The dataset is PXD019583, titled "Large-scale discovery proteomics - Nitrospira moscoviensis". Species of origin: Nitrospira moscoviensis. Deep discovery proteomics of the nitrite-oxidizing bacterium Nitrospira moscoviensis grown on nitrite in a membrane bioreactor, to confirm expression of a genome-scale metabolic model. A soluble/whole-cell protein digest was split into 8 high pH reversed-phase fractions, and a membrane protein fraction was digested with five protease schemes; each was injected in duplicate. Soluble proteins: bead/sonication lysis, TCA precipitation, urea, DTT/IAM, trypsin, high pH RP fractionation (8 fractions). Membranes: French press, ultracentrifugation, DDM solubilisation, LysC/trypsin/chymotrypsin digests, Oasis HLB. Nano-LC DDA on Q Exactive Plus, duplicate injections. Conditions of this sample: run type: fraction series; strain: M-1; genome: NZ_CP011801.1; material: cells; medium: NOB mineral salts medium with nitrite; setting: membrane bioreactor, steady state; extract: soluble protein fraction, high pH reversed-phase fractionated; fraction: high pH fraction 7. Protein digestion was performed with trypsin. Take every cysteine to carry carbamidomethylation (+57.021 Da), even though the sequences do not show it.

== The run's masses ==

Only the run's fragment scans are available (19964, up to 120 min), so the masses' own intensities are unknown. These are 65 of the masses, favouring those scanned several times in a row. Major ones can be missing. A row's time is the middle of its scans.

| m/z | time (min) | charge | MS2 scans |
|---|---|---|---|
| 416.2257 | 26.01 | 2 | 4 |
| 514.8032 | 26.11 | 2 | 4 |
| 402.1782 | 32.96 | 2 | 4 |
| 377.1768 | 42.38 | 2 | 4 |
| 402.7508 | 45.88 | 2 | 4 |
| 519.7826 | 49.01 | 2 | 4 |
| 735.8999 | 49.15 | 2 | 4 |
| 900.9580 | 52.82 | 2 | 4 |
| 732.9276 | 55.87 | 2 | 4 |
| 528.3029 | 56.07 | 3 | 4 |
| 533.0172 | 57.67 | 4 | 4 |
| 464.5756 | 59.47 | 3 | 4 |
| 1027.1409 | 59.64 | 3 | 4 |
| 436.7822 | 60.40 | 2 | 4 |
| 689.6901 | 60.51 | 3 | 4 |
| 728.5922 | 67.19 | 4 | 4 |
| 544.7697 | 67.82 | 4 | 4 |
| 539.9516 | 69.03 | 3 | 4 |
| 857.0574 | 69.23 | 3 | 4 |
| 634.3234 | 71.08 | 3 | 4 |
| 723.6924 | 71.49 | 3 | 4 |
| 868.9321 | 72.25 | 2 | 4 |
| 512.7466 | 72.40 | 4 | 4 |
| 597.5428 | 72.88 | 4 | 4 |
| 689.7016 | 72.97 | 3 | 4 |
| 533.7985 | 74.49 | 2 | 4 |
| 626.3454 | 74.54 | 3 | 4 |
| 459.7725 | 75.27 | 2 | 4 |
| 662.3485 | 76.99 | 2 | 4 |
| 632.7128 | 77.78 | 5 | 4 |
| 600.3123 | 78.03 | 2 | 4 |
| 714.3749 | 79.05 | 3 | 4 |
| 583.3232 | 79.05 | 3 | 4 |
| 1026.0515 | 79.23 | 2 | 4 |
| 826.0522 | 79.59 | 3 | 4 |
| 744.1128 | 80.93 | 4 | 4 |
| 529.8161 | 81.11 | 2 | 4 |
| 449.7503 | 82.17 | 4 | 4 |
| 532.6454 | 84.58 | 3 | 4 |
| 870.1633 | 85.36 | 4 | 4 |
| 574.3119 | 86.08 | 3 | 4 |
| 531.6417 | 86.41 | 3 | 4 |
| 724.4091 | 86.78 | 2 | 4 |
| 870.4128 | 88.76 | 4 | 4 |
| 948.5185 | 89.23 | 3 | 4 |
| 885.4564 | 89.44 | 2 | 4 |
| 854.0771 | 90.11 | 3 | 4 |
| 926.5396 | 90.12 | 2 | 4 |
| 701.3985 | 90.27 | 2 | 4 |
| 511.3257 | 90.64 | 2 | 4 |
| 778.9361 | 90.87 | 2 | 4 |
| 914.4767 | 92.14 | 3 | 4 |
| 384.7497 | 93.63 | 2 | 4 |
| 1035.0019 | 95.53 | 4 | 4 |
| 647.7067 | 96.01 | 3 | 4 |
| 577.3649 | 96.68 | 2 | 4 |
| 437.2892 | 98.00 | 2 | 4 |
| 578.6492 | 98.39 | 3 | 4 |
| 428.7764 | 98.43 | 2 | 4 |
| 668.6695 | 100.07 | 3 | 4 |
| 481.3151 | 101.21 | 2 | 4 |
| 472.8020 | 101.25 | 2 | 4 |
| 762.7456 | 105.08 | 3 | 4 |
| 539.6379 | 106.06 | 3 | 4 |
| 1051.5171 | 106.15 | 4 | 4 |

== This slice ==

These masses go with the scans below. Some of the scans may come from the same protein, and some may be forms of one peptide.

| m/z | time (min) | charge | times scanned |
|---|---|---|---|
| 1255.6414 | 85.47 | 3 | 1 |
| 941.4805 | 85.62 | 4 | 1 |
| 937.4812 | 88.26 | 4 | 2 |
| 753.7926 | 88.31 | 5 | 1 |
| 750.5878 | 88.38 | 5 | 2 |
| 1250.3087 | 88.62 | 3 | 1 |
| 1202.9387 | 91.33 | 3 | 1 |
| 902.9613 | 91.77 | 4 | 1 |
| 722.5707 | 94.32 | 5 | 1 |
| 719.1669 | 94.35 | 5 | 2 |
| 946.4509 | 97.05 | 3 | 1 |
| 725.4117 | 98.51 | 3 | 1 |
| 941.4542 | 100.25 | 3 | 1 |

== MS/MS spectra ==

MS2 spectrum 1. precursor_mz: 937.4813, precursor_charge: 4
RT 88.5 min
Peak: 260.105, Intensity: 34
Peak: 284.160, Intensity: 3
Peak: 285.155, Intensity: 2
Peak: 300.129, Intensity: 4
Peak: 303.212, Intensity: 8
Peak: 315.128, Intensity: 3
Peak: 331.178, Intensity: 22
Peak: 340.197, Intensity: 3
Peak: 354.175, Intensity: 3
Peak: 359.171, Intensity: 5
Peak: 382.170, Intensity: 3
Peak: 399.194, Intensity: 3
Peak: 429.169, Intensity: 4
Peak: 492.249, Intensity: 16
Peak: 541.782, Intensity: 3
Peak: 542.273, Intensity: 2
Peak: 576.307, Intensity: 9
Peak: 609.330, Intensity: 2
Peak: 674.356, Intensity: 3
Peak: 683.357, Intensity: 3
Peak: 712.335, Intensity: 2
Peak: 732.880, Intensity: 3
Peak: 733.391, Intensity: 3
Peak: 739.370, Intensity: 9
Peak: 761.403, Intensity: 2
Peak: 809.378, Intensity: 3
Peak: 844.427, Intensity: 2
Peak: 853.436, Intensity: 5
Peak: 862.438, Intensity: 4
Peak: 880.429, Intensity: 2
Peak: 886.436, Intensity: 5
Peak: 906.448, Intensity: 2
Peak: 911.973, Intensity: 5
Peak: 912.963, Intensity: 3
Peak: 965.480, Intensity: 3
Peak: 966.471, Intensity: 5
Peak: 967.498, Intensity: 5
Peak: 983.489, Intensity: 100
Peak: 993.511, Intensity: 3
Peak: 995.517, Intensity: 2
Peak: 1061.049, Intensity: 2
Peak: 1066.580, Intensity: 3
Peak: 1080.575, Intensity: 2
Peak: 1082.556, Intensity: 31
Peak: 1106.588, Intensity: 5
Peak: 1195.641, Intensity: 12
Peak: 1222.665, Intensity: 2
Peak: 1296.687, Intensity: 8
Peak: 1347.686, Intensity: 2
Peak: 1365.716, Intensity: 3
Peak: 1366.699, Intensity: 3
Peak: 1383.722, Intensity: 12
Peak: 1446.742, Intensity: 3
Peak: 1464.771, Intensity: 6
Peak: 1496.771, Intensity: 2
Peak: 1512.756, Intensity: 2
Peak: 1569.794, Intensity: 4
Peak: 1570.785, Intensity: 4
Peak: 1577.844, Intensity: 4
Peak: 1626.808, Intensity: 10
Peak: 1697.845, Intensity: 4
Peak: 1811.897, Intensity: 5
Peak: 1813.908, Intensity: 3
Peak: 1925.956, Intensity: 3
Matched peaks: y2 303.212, y5 576.307, y6 739.370, y7 886.436, y8 983.489, y8²⁺ 492.249, y9 1082.556, y9²⁺ 541.782, y10 1195.641, y11 1296.687, y12 1383.722, y13 1512.756, y14 1569.794, y15 1626.808, y16 1697.845, y17 1811.897, y17²⁺ 906.448, b3 260.105, b4 359.171, b16²⁺ 732.880, b19²⁺ 862.438, b20²⁺ 911.973, b23²⁺ 1061.049, y8-H2O 965.480, y8-NH3 966.471, y12-H2O 1365.716, y12-NH3 1366.699, y12-H2O²⁺ 683.357, b16-H2O 1446.742, b19-H2O²⁺ 853.436, a4 331.178, int. QGV 285.155, int. GGQG 300.129, int. AGGE 315.128, y14 M+1 1570.785
Call: MAGVGGQGVVTGSHILSTAVINAGGESTIVPFYGSEKR
Estimated probability: 99%
Runners-up: none found
Source protein: 2-oxoglutarate:ferredoxin oxidoreductase, gamma subunit (forC, A0A0K2G856)

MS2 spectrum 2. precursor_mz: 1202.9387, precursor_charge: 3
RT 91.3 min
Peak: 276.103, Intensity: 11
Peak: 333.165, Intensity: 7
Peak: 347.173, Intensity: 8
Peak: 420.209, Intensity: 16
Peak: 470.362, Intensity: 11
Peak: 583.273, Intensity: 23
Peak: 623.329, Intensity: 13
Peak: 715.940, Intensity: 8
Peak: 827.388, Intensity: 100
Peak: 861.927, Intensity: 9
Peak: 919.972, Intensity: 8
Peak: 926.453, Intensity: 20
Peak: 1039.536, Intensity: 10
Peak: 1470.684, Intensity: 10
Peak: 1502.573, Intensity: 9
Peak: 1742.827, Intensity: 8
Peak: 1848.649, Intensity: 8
Matched peaks: y4 420.209, y5 583.273, y7 827.388, y8 926.453, y9 1039.536, y14 1470.684, b3 276.103, b20²⁺ 919.972, b19-NH3²⁺ 861.927
Call: M[Oxidation]AGVGGQGVVTGSHILSTAVINAGGESTIVPFYGSEK
Estimated probability: 60%
Runners-up: none found
Source protein: 2-oxoglutarate:ferredoxin oxidoreductase, gamma subunit (forC, A0A0K2G856), if the peptide is right

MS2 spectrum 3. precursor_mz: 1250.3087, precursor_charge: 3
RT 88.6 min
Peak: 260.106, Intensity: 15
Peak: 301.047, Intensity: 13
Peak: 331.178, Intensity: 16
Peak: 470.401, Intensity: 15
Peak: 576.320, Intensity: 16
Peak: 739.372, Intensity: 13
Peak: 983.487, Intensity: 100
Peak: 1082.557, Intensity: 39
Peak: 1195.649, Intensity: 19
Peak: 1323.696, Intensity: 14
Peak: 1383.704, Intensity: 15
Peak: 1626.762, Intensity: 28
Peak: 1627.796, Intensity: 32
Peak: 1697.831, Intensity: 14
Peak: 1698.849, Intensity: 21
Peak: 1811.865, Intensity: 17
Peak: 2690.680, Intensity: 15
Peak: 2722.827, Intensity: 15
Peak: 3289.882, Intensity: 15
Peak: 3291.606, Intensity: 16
Matched peaks: y5 576.320, y6 739.372, y8 983.487, y9 1082.557, y10 1195.649, y12 1383.704, y16 1697.831, y17 1811.865, y25²⁺ 1323.696, b3 260.106
Call: MAGVGGQGVVTGSHILSTAVINAGGESTIVPFYGSEKR selected as M+2
Estimated probability: 90%
Runners-up: none found
Source protein: 2-oxoglutarate:ferredoxin oxidoreductase, gamma subunit (forC, A0A0K2G856)

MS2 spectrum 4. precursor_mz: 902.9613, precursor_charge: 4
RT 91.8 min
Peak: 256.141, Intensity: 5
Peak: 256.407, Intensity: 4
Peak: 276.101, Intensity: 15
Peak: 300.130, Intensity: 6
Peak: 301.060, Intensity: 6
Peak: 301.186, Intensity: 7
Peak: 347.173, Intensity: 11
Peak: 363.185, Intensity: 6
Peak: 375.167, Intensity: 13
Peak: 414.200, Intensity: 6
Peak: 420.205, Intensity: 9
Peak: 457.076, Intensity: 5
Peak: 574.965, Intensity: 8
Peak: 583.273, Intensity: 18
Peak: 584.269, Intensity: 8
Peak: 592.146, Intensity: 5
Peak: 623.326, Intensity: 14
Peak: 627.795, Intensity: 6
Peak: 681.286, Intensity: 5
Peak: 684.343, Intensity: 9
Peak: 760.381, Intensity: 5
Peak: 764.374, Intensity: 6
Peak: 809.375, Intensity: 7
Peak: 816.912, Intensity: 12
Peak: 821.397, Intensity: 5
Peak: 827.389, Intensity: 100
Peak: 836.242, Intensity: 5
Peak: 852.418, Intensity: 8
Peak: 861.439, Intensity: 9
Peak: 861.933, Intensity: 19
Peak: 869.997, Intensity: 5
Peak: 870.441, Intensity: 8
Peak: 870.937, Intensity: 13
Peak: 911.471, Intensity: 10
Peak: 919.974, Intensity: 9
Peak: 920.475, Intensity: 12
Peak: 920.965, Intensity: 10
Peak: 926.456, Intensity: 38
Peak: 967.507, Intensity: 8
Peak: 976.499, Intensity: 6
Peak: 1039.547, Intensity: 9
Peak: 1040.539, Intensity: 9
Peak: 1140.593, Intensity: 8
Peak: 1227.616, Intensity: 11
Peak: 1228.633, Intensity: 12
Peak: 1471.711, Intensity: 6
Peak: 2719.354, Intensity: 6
Matched peaks: y3 363.185, y4 420.205, y5 583.273, y7 827.389, y7²⁺ 414.200, y8 926.456, y9 1039.547, y10 1140.593, y11 1227.616, b3 276.101, b4 375.167, b14²⁺ 627.795, b15²⁺ 684.343, b19²⁺ 870.441, b20²⁺ 919.974, b21²⁺ 976.499, y7-H2O 809.375, b19-H2O²⁺ 861.439, b19-NH3²⁺ 861.933, b20-NH3²⁺ 911.471, b21-H2O²⁺ 967.507, a4 347.173, int. GGQG 300.130, int. PFYGSE 681.286, b19²⁺ M+1 870.937, b20²⁺ M+1 920.475
Call: M[Oxidation]AGVGGQGVVTGSHILSTAVINAGGESTIVPFYGSEK selected as M+2
Estimated probability: 85%
Runners-up: none found
Source protein: 2-oxoglutarate:ferredoxin oxidoreductase, gamma subunit (forC, A0A0K2G856)

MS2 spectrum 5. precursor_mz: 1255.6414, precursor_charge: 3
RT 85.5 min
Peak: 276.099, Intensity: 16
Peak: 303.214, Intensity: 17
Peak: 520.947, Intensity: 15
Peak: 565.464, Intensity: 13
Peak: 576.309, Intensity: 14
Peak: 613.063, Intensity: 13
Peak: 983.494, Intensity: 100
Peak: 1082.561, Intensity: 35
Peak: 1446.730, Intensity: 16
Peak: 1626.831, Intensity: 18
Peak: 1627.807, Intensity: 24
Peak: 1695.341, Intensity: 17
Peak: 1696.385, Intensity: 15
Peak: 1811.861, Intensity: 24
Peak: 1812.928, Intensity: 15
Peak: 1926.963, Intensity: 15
Matched peaks: y2 303.214, y5 576.309, y8 983.494, y9 1082.561, b3 276.099
Call: M[Oxidation]AGVGGQGVVTGSHILSTAVINAGGESTIVPFYGSEKR selected as M+2
Estimated probability: 50%
Runners-up: M[Oxidation]AGVGGQGVVTGSHILSTAVIN[Deamidated]AGGESTIVPFYGSEKR selected as M+1 - 10%
A deamidated peptide is hard to tell from a heavier isotope of the unmodified one.
Source protein: 2-oxoglutarate:ferredoxin oxidoreductase, gamma subunit (forC, A0A0K2G856), if the peptide is right

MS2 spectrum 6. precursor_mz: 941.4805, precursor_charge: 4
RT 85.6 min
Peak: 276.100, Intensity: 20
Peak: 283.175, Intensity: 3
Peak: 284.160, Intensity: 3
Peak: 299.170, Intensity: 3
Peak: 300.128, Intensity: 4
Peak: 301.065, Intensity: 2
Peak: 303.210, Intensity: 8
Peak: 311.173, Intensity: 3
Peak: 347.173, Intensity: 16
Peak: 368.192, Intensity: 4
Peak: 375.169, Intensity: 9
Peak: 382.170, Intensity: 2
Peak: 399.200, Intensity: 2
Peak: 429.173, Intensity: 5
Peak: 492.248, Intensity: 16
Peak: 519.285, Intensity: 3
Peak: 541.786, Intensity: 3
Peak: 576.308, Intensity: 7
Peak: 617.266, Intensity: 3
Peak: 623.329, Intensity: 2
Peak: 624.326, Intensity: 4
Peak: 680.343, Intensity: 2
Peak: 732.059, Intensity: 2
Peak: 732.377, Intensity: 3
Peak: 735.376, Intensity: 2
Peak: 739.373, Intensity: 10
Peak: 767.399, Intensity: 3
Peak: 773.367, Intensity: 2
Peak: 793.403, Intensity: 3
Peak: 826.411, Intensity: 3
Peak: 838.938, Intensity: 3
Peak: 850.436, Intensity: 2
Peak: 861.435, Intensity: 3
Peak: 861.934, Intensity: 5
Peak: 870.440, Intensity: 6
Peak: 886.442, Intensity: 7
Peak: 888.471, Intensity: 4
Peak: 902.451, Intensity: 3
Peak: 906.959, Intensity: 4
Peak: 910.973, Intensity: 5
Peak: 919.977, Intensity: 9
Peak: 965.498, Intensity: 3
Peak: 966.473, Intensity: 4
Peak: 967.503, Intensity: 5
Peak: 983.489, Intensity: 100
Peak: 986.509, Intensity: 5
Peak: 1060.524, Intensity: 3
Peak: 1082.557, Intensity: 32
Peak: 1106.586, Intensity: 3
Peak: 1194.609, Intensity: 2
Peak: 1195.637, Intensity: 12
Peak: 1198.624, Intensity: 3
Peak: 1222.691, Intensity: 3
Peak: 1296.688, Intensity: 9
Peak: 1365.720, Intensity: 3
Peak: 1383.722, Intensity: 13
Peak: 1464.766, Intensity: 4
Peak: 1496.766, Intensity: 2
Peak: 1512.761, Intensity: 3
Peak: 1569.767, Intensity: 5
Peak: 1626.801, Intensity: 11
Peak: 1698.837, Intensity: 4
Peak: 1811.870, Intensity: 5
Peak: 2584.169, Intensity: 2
Relative to scan 1, this peptide measures about 16.00 Da heavier. Shared peaks include scan 1's y9²⁺, y10, y11, y12, y13, y14, y15 and y17. Moved by the same mass, divided by the ion's charge: that scan's b3 to 276.100, b4 to 375.169, b19²⁺ to 870.440, b20²⁺ to 919.977.
Matched peaks: y2 303.210, y4 519.285, y5 576.308, y6 739.373, y7 886.442, y8 983.489, y8²⁺ 492.248, y9 1082.557, y9²⁺ 541.786, y10 1195.637, y11 1296.688, y12 1383.722, y13 1512.761, y14 1569.767, y15 1626.801, y17 1811.870, y23²⁺ 1198.624, b3 276.100, b4 375.169, b7 617.266, b9 773.367, b19²⁺ 870.440, b20²⁺ 919.977, y8-H2O 965.498, y8-NH3 966.473, y12-H2O 1365.720, b5-CH4SO 368.192, b16-NH3²⁺ 732.377, b18-NH3²⁺ 826.411, b19-H2O²⁺ 861.435, b19-NH3²⁺ 861.934, b20-H2O²⁺ 910.973, b21-H2O²⁺ 967.503, b23-NH3²⁺ 1060.524, a4 347.173, int. INA 299.170, int. GGQG 300.128
Call: M[Oxidation]AGVGGQGVVTGSHILSTAVINAGGESTIVPFYGSEKR
Estimated probability: 99%
Runners-up: none found
Source protein: 2-oxoglutarate:ferredoxin oxidoreductase, gamma subunit (forC, A0A0K2G856)

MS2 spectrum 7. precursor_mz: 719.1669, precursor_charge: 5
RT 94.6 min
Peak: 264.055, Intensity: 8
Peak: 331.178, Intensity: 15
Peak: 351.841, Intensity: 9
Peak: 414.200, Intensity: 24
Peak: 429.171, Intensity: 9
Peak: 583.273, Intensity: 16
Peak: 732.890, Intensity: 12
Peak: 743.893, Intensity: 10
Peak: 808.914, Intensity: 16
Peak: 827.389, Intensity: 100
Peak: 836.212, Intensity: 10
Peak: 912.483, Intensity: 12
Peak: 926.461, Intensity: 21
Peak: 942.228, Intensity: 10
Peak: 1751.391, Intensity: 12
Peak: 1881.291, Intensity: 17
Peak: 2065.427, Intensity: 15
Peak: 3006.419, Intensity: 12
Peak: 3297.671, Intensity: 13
Matched peaks: y5 583.273, y7 827.389, y7²⁺ 414.200, y8 926.461, y27³⁺ 912.483, b16²⁺ 732.890, b35-H2O 3297.671
Call: MAGVGGQGVVTGSHILSTAVINAGGESTIVPFYGSEK selected as M+1
Estimated probability: 55%
Runners-up: none found
Source protein: 2-oxoglutarate:ferredoxin oxidoreductase, gamma subunit (forC, A0A0K2G856), if the peptide is right

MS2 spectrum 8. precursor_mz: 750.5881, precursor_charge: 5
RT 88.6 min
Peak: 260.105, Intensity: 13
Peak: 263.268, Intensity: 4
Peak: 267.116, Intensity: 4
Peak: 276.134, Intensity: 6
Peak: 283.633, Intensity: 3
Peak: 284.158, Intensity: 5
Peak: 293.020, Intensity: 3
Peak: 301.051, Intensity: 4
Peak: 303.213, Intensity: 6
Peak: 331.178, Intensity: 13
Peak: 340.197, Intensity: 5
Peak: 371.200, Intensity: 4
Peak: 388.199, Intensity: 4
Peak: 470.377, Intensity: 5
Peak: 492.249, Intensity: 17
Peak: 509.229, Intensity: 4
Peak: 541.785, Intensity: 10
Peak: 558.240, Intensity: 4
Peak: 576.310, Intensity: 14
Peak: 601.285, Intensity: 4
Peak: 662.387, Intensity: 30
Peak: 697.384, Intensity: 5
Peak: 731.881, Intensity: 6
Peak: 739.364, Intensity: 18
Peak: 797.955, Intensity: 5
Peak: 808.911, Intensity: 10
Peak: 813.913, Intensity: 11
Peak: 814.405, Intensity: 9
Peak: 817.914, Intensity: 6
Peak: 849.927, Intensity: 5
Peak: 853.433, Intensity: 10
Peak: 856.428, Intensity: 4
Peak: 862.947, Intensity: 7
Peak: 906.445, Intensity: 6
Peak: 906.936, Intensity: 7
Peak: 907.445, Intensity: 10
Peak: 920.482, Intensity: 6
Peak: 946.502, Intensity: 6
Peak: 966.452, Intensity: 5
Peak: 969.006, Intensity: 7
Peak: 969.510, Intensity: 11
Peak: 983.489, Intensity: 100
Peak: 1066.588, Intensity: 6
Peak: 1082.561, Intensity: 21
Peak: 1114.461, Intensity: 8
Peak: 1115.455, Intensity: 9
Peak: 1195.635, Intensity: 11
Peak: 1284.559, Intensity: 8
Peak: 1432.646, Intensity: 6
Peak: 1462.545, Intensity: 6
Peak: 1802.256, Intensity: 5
Matched peaks: y2 303.213, y5 576.310, y6 739.364, y8 983.489, y8²⁺ 492.249, y9 1082.561, y9²⁺ 541.785, y10 1195.635, y15²⁺ 813.913, y17²⁺ 906.445, b3 260.105, b10 856.428, y8-NH3 966.452, b18-H2O²⁺ 817.914, b19-H2O²⁺ 853.433
Call: MAGVGGQGVVTGSHILSTAVINAGGESTIVPFYGSEKR selected as M+2
Estimated probability: 85%
Runners-up: none found
Source protein: 2-oxoglutarate:ferredoxin oxidoreductase, gamma subunit (forC, A0A0K2G856)

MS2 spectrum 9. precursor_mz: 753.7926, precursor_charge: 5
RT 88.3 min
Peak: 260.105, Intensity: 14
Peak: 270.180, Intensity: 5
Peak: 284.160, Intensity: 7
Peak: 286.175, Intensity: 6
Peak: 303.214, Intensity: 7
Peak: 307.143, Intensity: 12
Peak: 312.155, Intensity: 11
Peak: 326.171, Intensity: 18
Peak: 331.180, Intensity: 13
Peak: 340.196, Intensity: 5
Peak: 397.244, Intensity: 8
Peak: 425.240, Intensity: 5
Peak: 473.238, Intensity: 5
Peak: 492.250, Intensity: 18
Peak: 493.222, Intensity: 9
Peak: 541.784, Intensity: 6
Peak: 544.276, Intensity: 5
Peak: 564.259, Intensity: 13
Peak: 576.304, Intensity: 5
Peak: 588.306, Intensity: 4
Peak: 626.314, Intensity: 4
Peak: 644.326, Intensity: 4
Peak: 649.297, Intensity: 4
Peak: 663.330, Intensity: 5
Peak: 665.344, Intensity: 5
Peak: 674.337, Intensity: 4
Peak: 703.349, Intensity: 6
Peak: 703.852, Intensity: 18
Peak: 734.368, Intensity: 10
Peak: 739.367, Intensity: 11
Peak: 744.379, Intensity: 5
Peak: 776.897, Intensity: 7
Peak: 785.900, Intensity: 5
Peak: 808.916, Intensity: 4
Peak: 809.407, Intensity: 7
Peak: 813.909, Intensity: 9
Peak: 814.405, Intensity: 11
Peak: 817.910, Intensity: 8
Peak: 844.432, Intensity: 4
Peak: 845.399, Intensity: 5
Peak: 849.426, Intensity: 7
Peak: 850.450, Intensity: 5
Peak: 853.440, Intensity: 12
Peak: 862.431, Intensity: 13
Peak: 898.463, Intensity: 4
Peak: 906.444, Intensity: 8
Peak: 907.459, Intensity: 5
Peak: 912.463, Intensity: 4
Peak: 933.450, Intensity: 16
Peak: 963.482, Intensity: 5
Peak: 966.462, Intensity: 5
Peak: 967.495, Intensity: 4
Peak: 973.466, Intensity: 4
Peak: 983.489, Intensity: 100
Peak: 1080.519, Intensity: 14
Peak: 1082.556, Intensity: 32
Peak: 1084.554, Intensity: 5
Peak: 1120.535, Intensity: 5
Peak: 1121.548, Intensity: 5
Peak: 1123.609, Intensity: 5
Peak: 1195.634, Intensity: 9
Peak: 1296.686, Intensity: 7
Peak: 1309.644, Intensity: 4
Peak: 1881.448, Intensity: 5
Matched peaks: y2 303.214, y5 576.304, y6 739.367, y8 983.489, y8²⁺ 492.250, y9 1082.556, y9²⁺ 541.784, y10 1195.634, y11 1296.686, y15²⁺ 813.909, y16²⁺ 849.426, y17²⁺ 906.444, b11 973.466, y8-NH3 966.462, y14-NH3²⁺ 776.897, b21-H2O²⁺ 967.495, y15²⁺ M+1 814.405
Call: M[Oxidation]AGVGGQGVVTGSHILSTAVINAGGESTIVPFYGSEKR selected as M+2
Estimated probability: 75%
Runners-up: MAGVGGQGVVTGSH[Oxidation]ILSTAVINAGGESTIVPFYGSEKR selected as M+2 - 10%
Positional isomers that this scan does not fully resolve.
Source protein: 2-oxoglutarate:ferredoxin oxidoreductase, gamma subunit (forC, A0A0K2G856)

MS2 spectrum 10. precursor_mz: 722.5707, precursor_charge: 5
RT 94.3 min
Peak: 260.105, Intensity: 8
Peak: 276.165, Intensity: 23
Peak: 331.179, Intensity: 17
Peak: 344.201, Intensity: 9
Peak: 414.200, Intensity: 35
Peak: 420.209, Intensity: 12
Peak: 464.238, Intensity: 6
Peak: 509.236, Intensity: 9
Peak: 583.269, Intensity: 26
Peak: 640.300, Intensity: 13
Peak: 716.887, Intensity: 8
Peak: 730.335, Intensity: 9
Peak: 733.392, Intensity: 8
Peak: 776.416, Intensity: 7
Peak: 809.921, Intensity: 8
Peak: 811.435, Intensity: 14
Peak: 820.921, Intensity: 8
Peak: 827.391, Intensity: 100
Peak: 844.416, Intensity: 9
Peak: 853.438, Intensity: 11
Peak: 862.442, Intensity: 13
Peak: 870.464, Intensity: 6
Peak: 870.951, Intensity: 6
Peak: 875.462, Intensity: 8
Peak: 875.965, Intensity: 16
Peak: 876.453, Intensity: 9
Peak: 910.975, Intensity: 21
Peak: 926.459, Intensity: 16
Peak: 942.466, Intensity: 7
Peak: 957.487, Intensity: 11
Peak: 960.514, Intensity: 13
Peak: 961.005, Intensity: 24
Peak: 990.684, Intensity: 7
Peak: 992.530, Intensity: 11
Matched peaks: y4 420.209, y5 583.269, y6 730.335, y7 827.391, y7²⁺ 414.200, y8 926.459, b20-H2O²⁺ 910.975
Call: M[Oxidation]AGVGGQGVVTGSHILSTAVINAGGESTIVPFYGSEK selected as M+2
Estimated probability: 50%
Runners-up: MAGVGGQGVVTGSH[Oxidation]ILSTAVINAGGESTIVPFYGSEK selected as M+2 - 5%
Positional isomers that this scan does not fully resolve.
Source protein: 2-oxoglutarate:ferredoxin oxidoreductase, gamma subunit (forC, A0A0K2G856), if the peptide is right

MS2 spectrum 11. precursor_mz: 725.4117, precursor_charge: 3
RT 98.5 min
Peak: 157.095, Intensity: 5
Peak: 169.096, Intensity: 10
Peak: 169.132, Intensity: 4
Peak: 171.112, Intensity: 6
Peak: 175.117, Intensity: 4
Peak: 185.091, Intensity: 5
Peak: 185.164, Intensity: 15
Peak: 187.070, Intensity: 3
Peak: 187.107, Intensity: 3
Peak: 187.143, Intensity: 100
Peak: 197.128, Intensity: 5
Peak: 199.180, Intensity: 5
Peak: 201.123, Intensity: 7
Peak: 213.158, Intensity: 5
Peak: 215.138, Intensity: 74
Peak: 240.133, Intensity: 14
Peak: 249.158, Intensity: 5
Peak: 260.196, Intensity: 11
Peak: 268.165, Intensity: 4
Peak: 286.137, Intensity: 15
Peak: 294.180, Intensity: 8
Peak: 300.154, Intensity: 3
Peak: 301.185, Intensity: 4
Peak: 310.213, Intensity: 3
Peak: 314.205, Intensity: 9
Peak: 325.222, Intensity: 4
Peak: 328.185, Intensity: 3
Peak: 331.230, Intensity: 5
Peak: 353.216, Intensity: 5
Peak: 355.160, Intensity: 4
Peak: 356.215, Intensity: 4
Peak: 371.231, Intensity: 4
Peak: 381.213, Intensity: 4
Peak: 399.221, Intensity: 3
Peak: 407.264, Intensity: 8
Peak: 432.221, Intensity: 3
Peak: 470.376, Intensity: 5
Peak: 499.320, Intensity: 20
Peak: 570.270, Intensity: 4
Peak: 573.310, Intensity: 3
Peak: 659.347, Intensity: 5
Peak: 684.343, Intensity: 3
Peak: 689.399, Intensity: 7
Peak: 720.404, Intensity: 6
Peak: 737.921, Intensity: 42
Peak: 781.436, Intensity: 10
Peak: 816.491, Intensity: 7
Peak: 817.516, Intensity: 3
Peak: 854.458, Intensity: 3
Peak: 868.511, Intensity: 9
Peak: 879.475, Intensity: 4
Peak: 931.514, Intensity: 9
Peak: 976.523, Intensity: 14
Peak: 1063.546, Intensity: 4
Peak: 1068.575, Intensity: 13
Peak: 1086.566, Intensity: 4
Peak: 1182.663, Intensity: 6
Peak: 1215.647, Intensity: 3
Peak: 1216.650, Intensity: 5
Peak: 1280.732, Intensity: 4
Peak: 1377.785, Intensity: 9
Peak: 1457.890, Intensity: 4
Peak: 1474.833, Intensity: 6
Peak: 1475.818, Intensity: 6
Matched peaks: y2 260.196, y3 331.230, y5 499.320, y8 816.491, y9 931.514, y10 1068.575, y12 1280.732, y13 1377.785, y13²⁺ 689.399, y14 1474.833, y14²⁺ 737.921, y15²⁺ 781.436, b2 215.138, b3 314.205, b2-H2O 197.128, a2 187.143, int. SP-CO 157.095, int. PA 169.096, int. VA 171.112, int. SP 185.091, int. LV-CO 185.164, int. AD 187.070, int. LS 201.123, int. LV 213.158, int. PAA 240.133, int. GLP 268.165, int. VAD 286.137, int. PPV 294.180, int. ADL 300.154, int. PVL 310.213, int. LPAA 353.216, int. SPPV 381.213, int. LVAD 399.221, int. PPVL 407.264, int. PPVLHD 659.347
Call: TLVADLSPPVLHDFGLPAALK
Estimated probability: 99%
Runners-up: none found
Source protein: Putative Histidine kinase family (NITMOv2_2701, A0A0K2GER9)

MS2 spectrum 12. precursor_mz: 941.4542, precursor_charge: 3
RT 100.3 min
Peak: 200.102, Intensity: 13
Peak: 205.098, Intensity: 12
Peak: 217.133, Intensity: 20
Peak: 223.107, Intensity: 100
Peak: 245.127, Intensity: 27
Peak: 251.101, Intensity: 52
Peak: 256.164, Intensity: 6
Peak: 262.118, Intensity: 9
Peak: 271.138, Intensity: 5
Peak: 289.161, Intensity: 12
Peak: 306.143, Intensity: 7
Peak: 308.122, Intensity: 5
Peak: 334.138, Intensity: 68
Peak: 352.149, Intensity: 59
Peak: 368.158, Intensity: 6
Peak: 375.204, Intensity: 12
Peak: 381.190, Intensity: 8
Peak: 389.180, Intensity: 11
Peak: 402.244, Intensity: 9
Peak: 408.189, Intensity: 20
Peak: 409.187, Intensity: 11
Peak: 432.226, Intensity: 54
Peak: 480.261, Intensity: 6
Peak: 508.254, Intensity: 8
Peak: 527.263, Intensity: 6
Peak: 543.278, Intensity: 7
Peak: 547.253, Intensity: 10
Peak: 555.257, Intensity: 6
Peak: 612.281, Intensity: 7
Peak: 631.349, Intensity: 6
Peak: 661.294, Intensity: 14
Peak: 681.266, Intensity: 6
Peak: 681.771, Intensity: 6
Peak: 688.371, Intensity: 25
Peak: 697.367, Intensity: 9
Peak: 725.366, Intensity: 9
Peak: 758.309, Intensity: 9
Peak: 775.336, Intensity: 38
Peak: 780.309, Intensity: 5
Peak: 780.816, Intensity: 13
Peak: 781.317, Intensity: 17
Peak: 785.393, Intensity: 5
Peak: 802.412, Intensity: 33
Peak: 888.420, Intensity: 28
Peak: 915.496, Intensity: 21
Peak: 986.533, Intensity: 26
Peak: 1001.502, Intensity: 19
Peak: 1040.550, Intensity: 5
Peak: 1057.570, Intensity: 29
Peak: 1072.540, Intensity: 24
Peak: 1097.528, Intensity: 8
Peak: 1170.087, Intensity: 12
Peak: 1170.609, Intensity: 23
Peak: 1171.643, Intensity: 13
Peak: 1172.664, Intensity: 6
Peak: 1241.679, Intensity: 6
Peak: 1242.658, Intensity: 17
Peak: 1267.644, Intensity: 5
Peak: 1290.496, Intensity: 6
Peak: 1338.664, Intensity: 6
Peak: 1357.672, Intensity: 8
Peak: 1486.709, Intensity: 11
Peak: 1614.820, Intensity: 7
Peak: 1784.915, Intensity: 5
Matched peaks: y3 375.204, y4 432.226, y5 547.253, y6 661.294, y7 775.336, y8 888.420, y9 1001.502, y10 1072.540, y13 1357.672, y14 1486.709, y15 1614.820, y17 1784.915, y21²⁺ 1170.087, b2 251.101, b3 352.149, y7-NH3 758.309, b3-H2O 334.138, a2 223.107, int. FG 205.098, int. PF-CO 217.133, int. PF 245.127, int. YFG 368.158, int. PFY 408.189, int. PFYF 555.257, int. PFYFG 612.281, int. PFYFGL 725.366
Call: SYTMPFYFGLKEDGIALINNDGPMK selected as M+1
Estimated probability: 99%
Runners-up: none found
Source protein: 2-oxoglutarate:ferredoxin oxidoreductase, gamma subunit (forC, A0A0K2G856)

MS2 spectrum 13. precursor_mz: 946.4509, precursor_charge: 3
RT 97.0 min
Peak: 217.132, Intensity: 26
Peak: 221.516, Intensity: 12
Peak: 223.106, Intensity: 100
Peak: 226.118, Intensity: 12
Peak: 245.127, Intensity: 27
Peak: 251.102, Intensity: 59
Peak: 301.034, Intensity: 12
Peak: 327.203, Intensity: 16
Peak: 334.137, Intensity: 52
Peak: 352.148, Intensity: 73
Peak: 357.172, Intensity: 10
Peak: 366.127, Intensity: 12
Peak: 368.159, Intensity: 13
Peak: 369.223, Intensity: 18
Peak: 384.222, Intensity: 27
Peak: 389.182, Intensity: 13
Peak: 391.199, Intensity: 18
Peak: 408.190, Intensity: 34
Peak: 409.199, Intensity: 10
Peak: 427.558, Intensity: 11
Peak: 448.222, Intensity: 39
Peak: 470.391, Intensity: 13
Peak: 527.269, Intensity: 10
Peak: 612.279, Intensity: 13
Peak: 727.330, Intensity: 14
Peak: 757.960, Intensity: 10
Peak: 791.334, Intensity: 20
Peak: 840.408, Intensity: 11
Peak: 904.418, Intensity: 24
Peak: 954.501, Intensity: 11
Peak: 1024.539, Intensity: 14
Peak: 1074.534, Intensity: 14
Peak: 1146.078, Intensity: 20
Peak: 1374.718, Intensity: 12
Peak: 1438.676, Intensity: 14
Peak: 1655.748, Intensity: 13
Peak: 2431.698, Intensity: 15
Matched peaks: y3 391.199, y4 448.222, y7 791.334, y8 904.418, b2 251.102, b3 352.148, y3-CH4SO 327.203, y4-CH4SO 384.222, y7-CH4SO 727.330, y10-CH4SO 1024.539, b3-H2O 334.137, a2 223.106, int. PF-CO 217.132, int. PF 245.127, int. YFG 368.159, int. PFY 408.190, int. PFYFG 612.279
Call: SYTMPFYFGLKEDGIALINNDGPM[Oxidation]K
Estimated probability: 90%
Runners-up: none found
Source protein: 2-oxoglutarate:ferredoxin oxidoreductase, gamma subunit (forC, A0A0K2G856)

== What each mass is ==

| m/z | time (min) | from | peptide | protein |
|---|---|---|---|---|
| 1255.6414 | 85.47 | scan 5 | M[Oxidation]AGVGGQGVVTGSHILSTAVINAGGESTIVPFYGSEKR selected as M+2 (only a guess) | forC, if the peptide is right |
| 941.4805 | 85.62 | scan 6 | M[Oxidation]AGVGGQGVVTGSHILSTAVINAGGESTIVPFYGSEKR | forC |
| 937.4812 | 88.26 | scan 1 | MAGVGGQGVVTGSHILSTAVINAGGESTIVPFYGSEKR | forC |
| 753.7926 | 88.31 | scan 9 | M[Oxidation]AGVGGQGVVTGSHILSTAVINAGGESTIVPFYGSEKR selected as M+2 (site uncertain) | forC |
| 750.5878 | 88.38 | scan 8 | MAGVGGQGVVTGSHILSTAVINAGGESTIVPFYGSEKR selected as M+2 | forC |
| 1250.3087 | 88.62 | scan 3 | MAGVGGQGVVTGSHILSTAVINAGGESTIVPFYGSEKR selected as M+2 | forC |
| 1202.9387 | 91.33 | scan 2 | M[Oxidation]AGVGGQGVVTGSHILSTAVINAGGESTIVPFYGSEK (uncertain) | forC, if the peptide is right |
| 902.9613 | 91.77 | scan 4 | M[Oxidation]AGVGGQGVVTGSHILSTAVINAGGESTIVPFYGSEK selected as M+2 | forC |
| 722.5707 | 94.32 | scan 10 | M[Oxidation]AGVGGQGVVTGSHILSTAVINAGGESTIVPFYGSEK selected as M+2 (uncertain) | forC, if the peptide is right |
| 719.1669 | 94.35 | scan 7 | MAGVGGQGVVTGSHILSTAVINAGGESTIVPFYGSEK selected as M+1 (uncertain) | forC, if the peptide is right |
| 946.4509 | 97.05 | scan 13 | SYTMPFYFGLKEDGIALINNDGPM[Oxidation]K | forC |
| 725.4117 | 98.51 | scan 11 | TLVADLSPPVLHDFGLPAALK | Putative Histidine kinase family (A0A0K2GER9) |
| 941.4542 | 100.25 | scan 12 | SYTMPFYFGLKEDGIALINNDGPMK selected as M+1 | forC |

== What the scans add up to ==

- Scans 1, 3, 4, 6, 8, 9, 12 and 13: 3 peptides of 2-oxoglutarate:ferredoxin oxidoreductase, gamma subunit (forC, A0A0K2G856). These scans cover residues 9-46 and 86-110 of its 239 residues. Scans 2, 5, 7 and 10 may belong here too.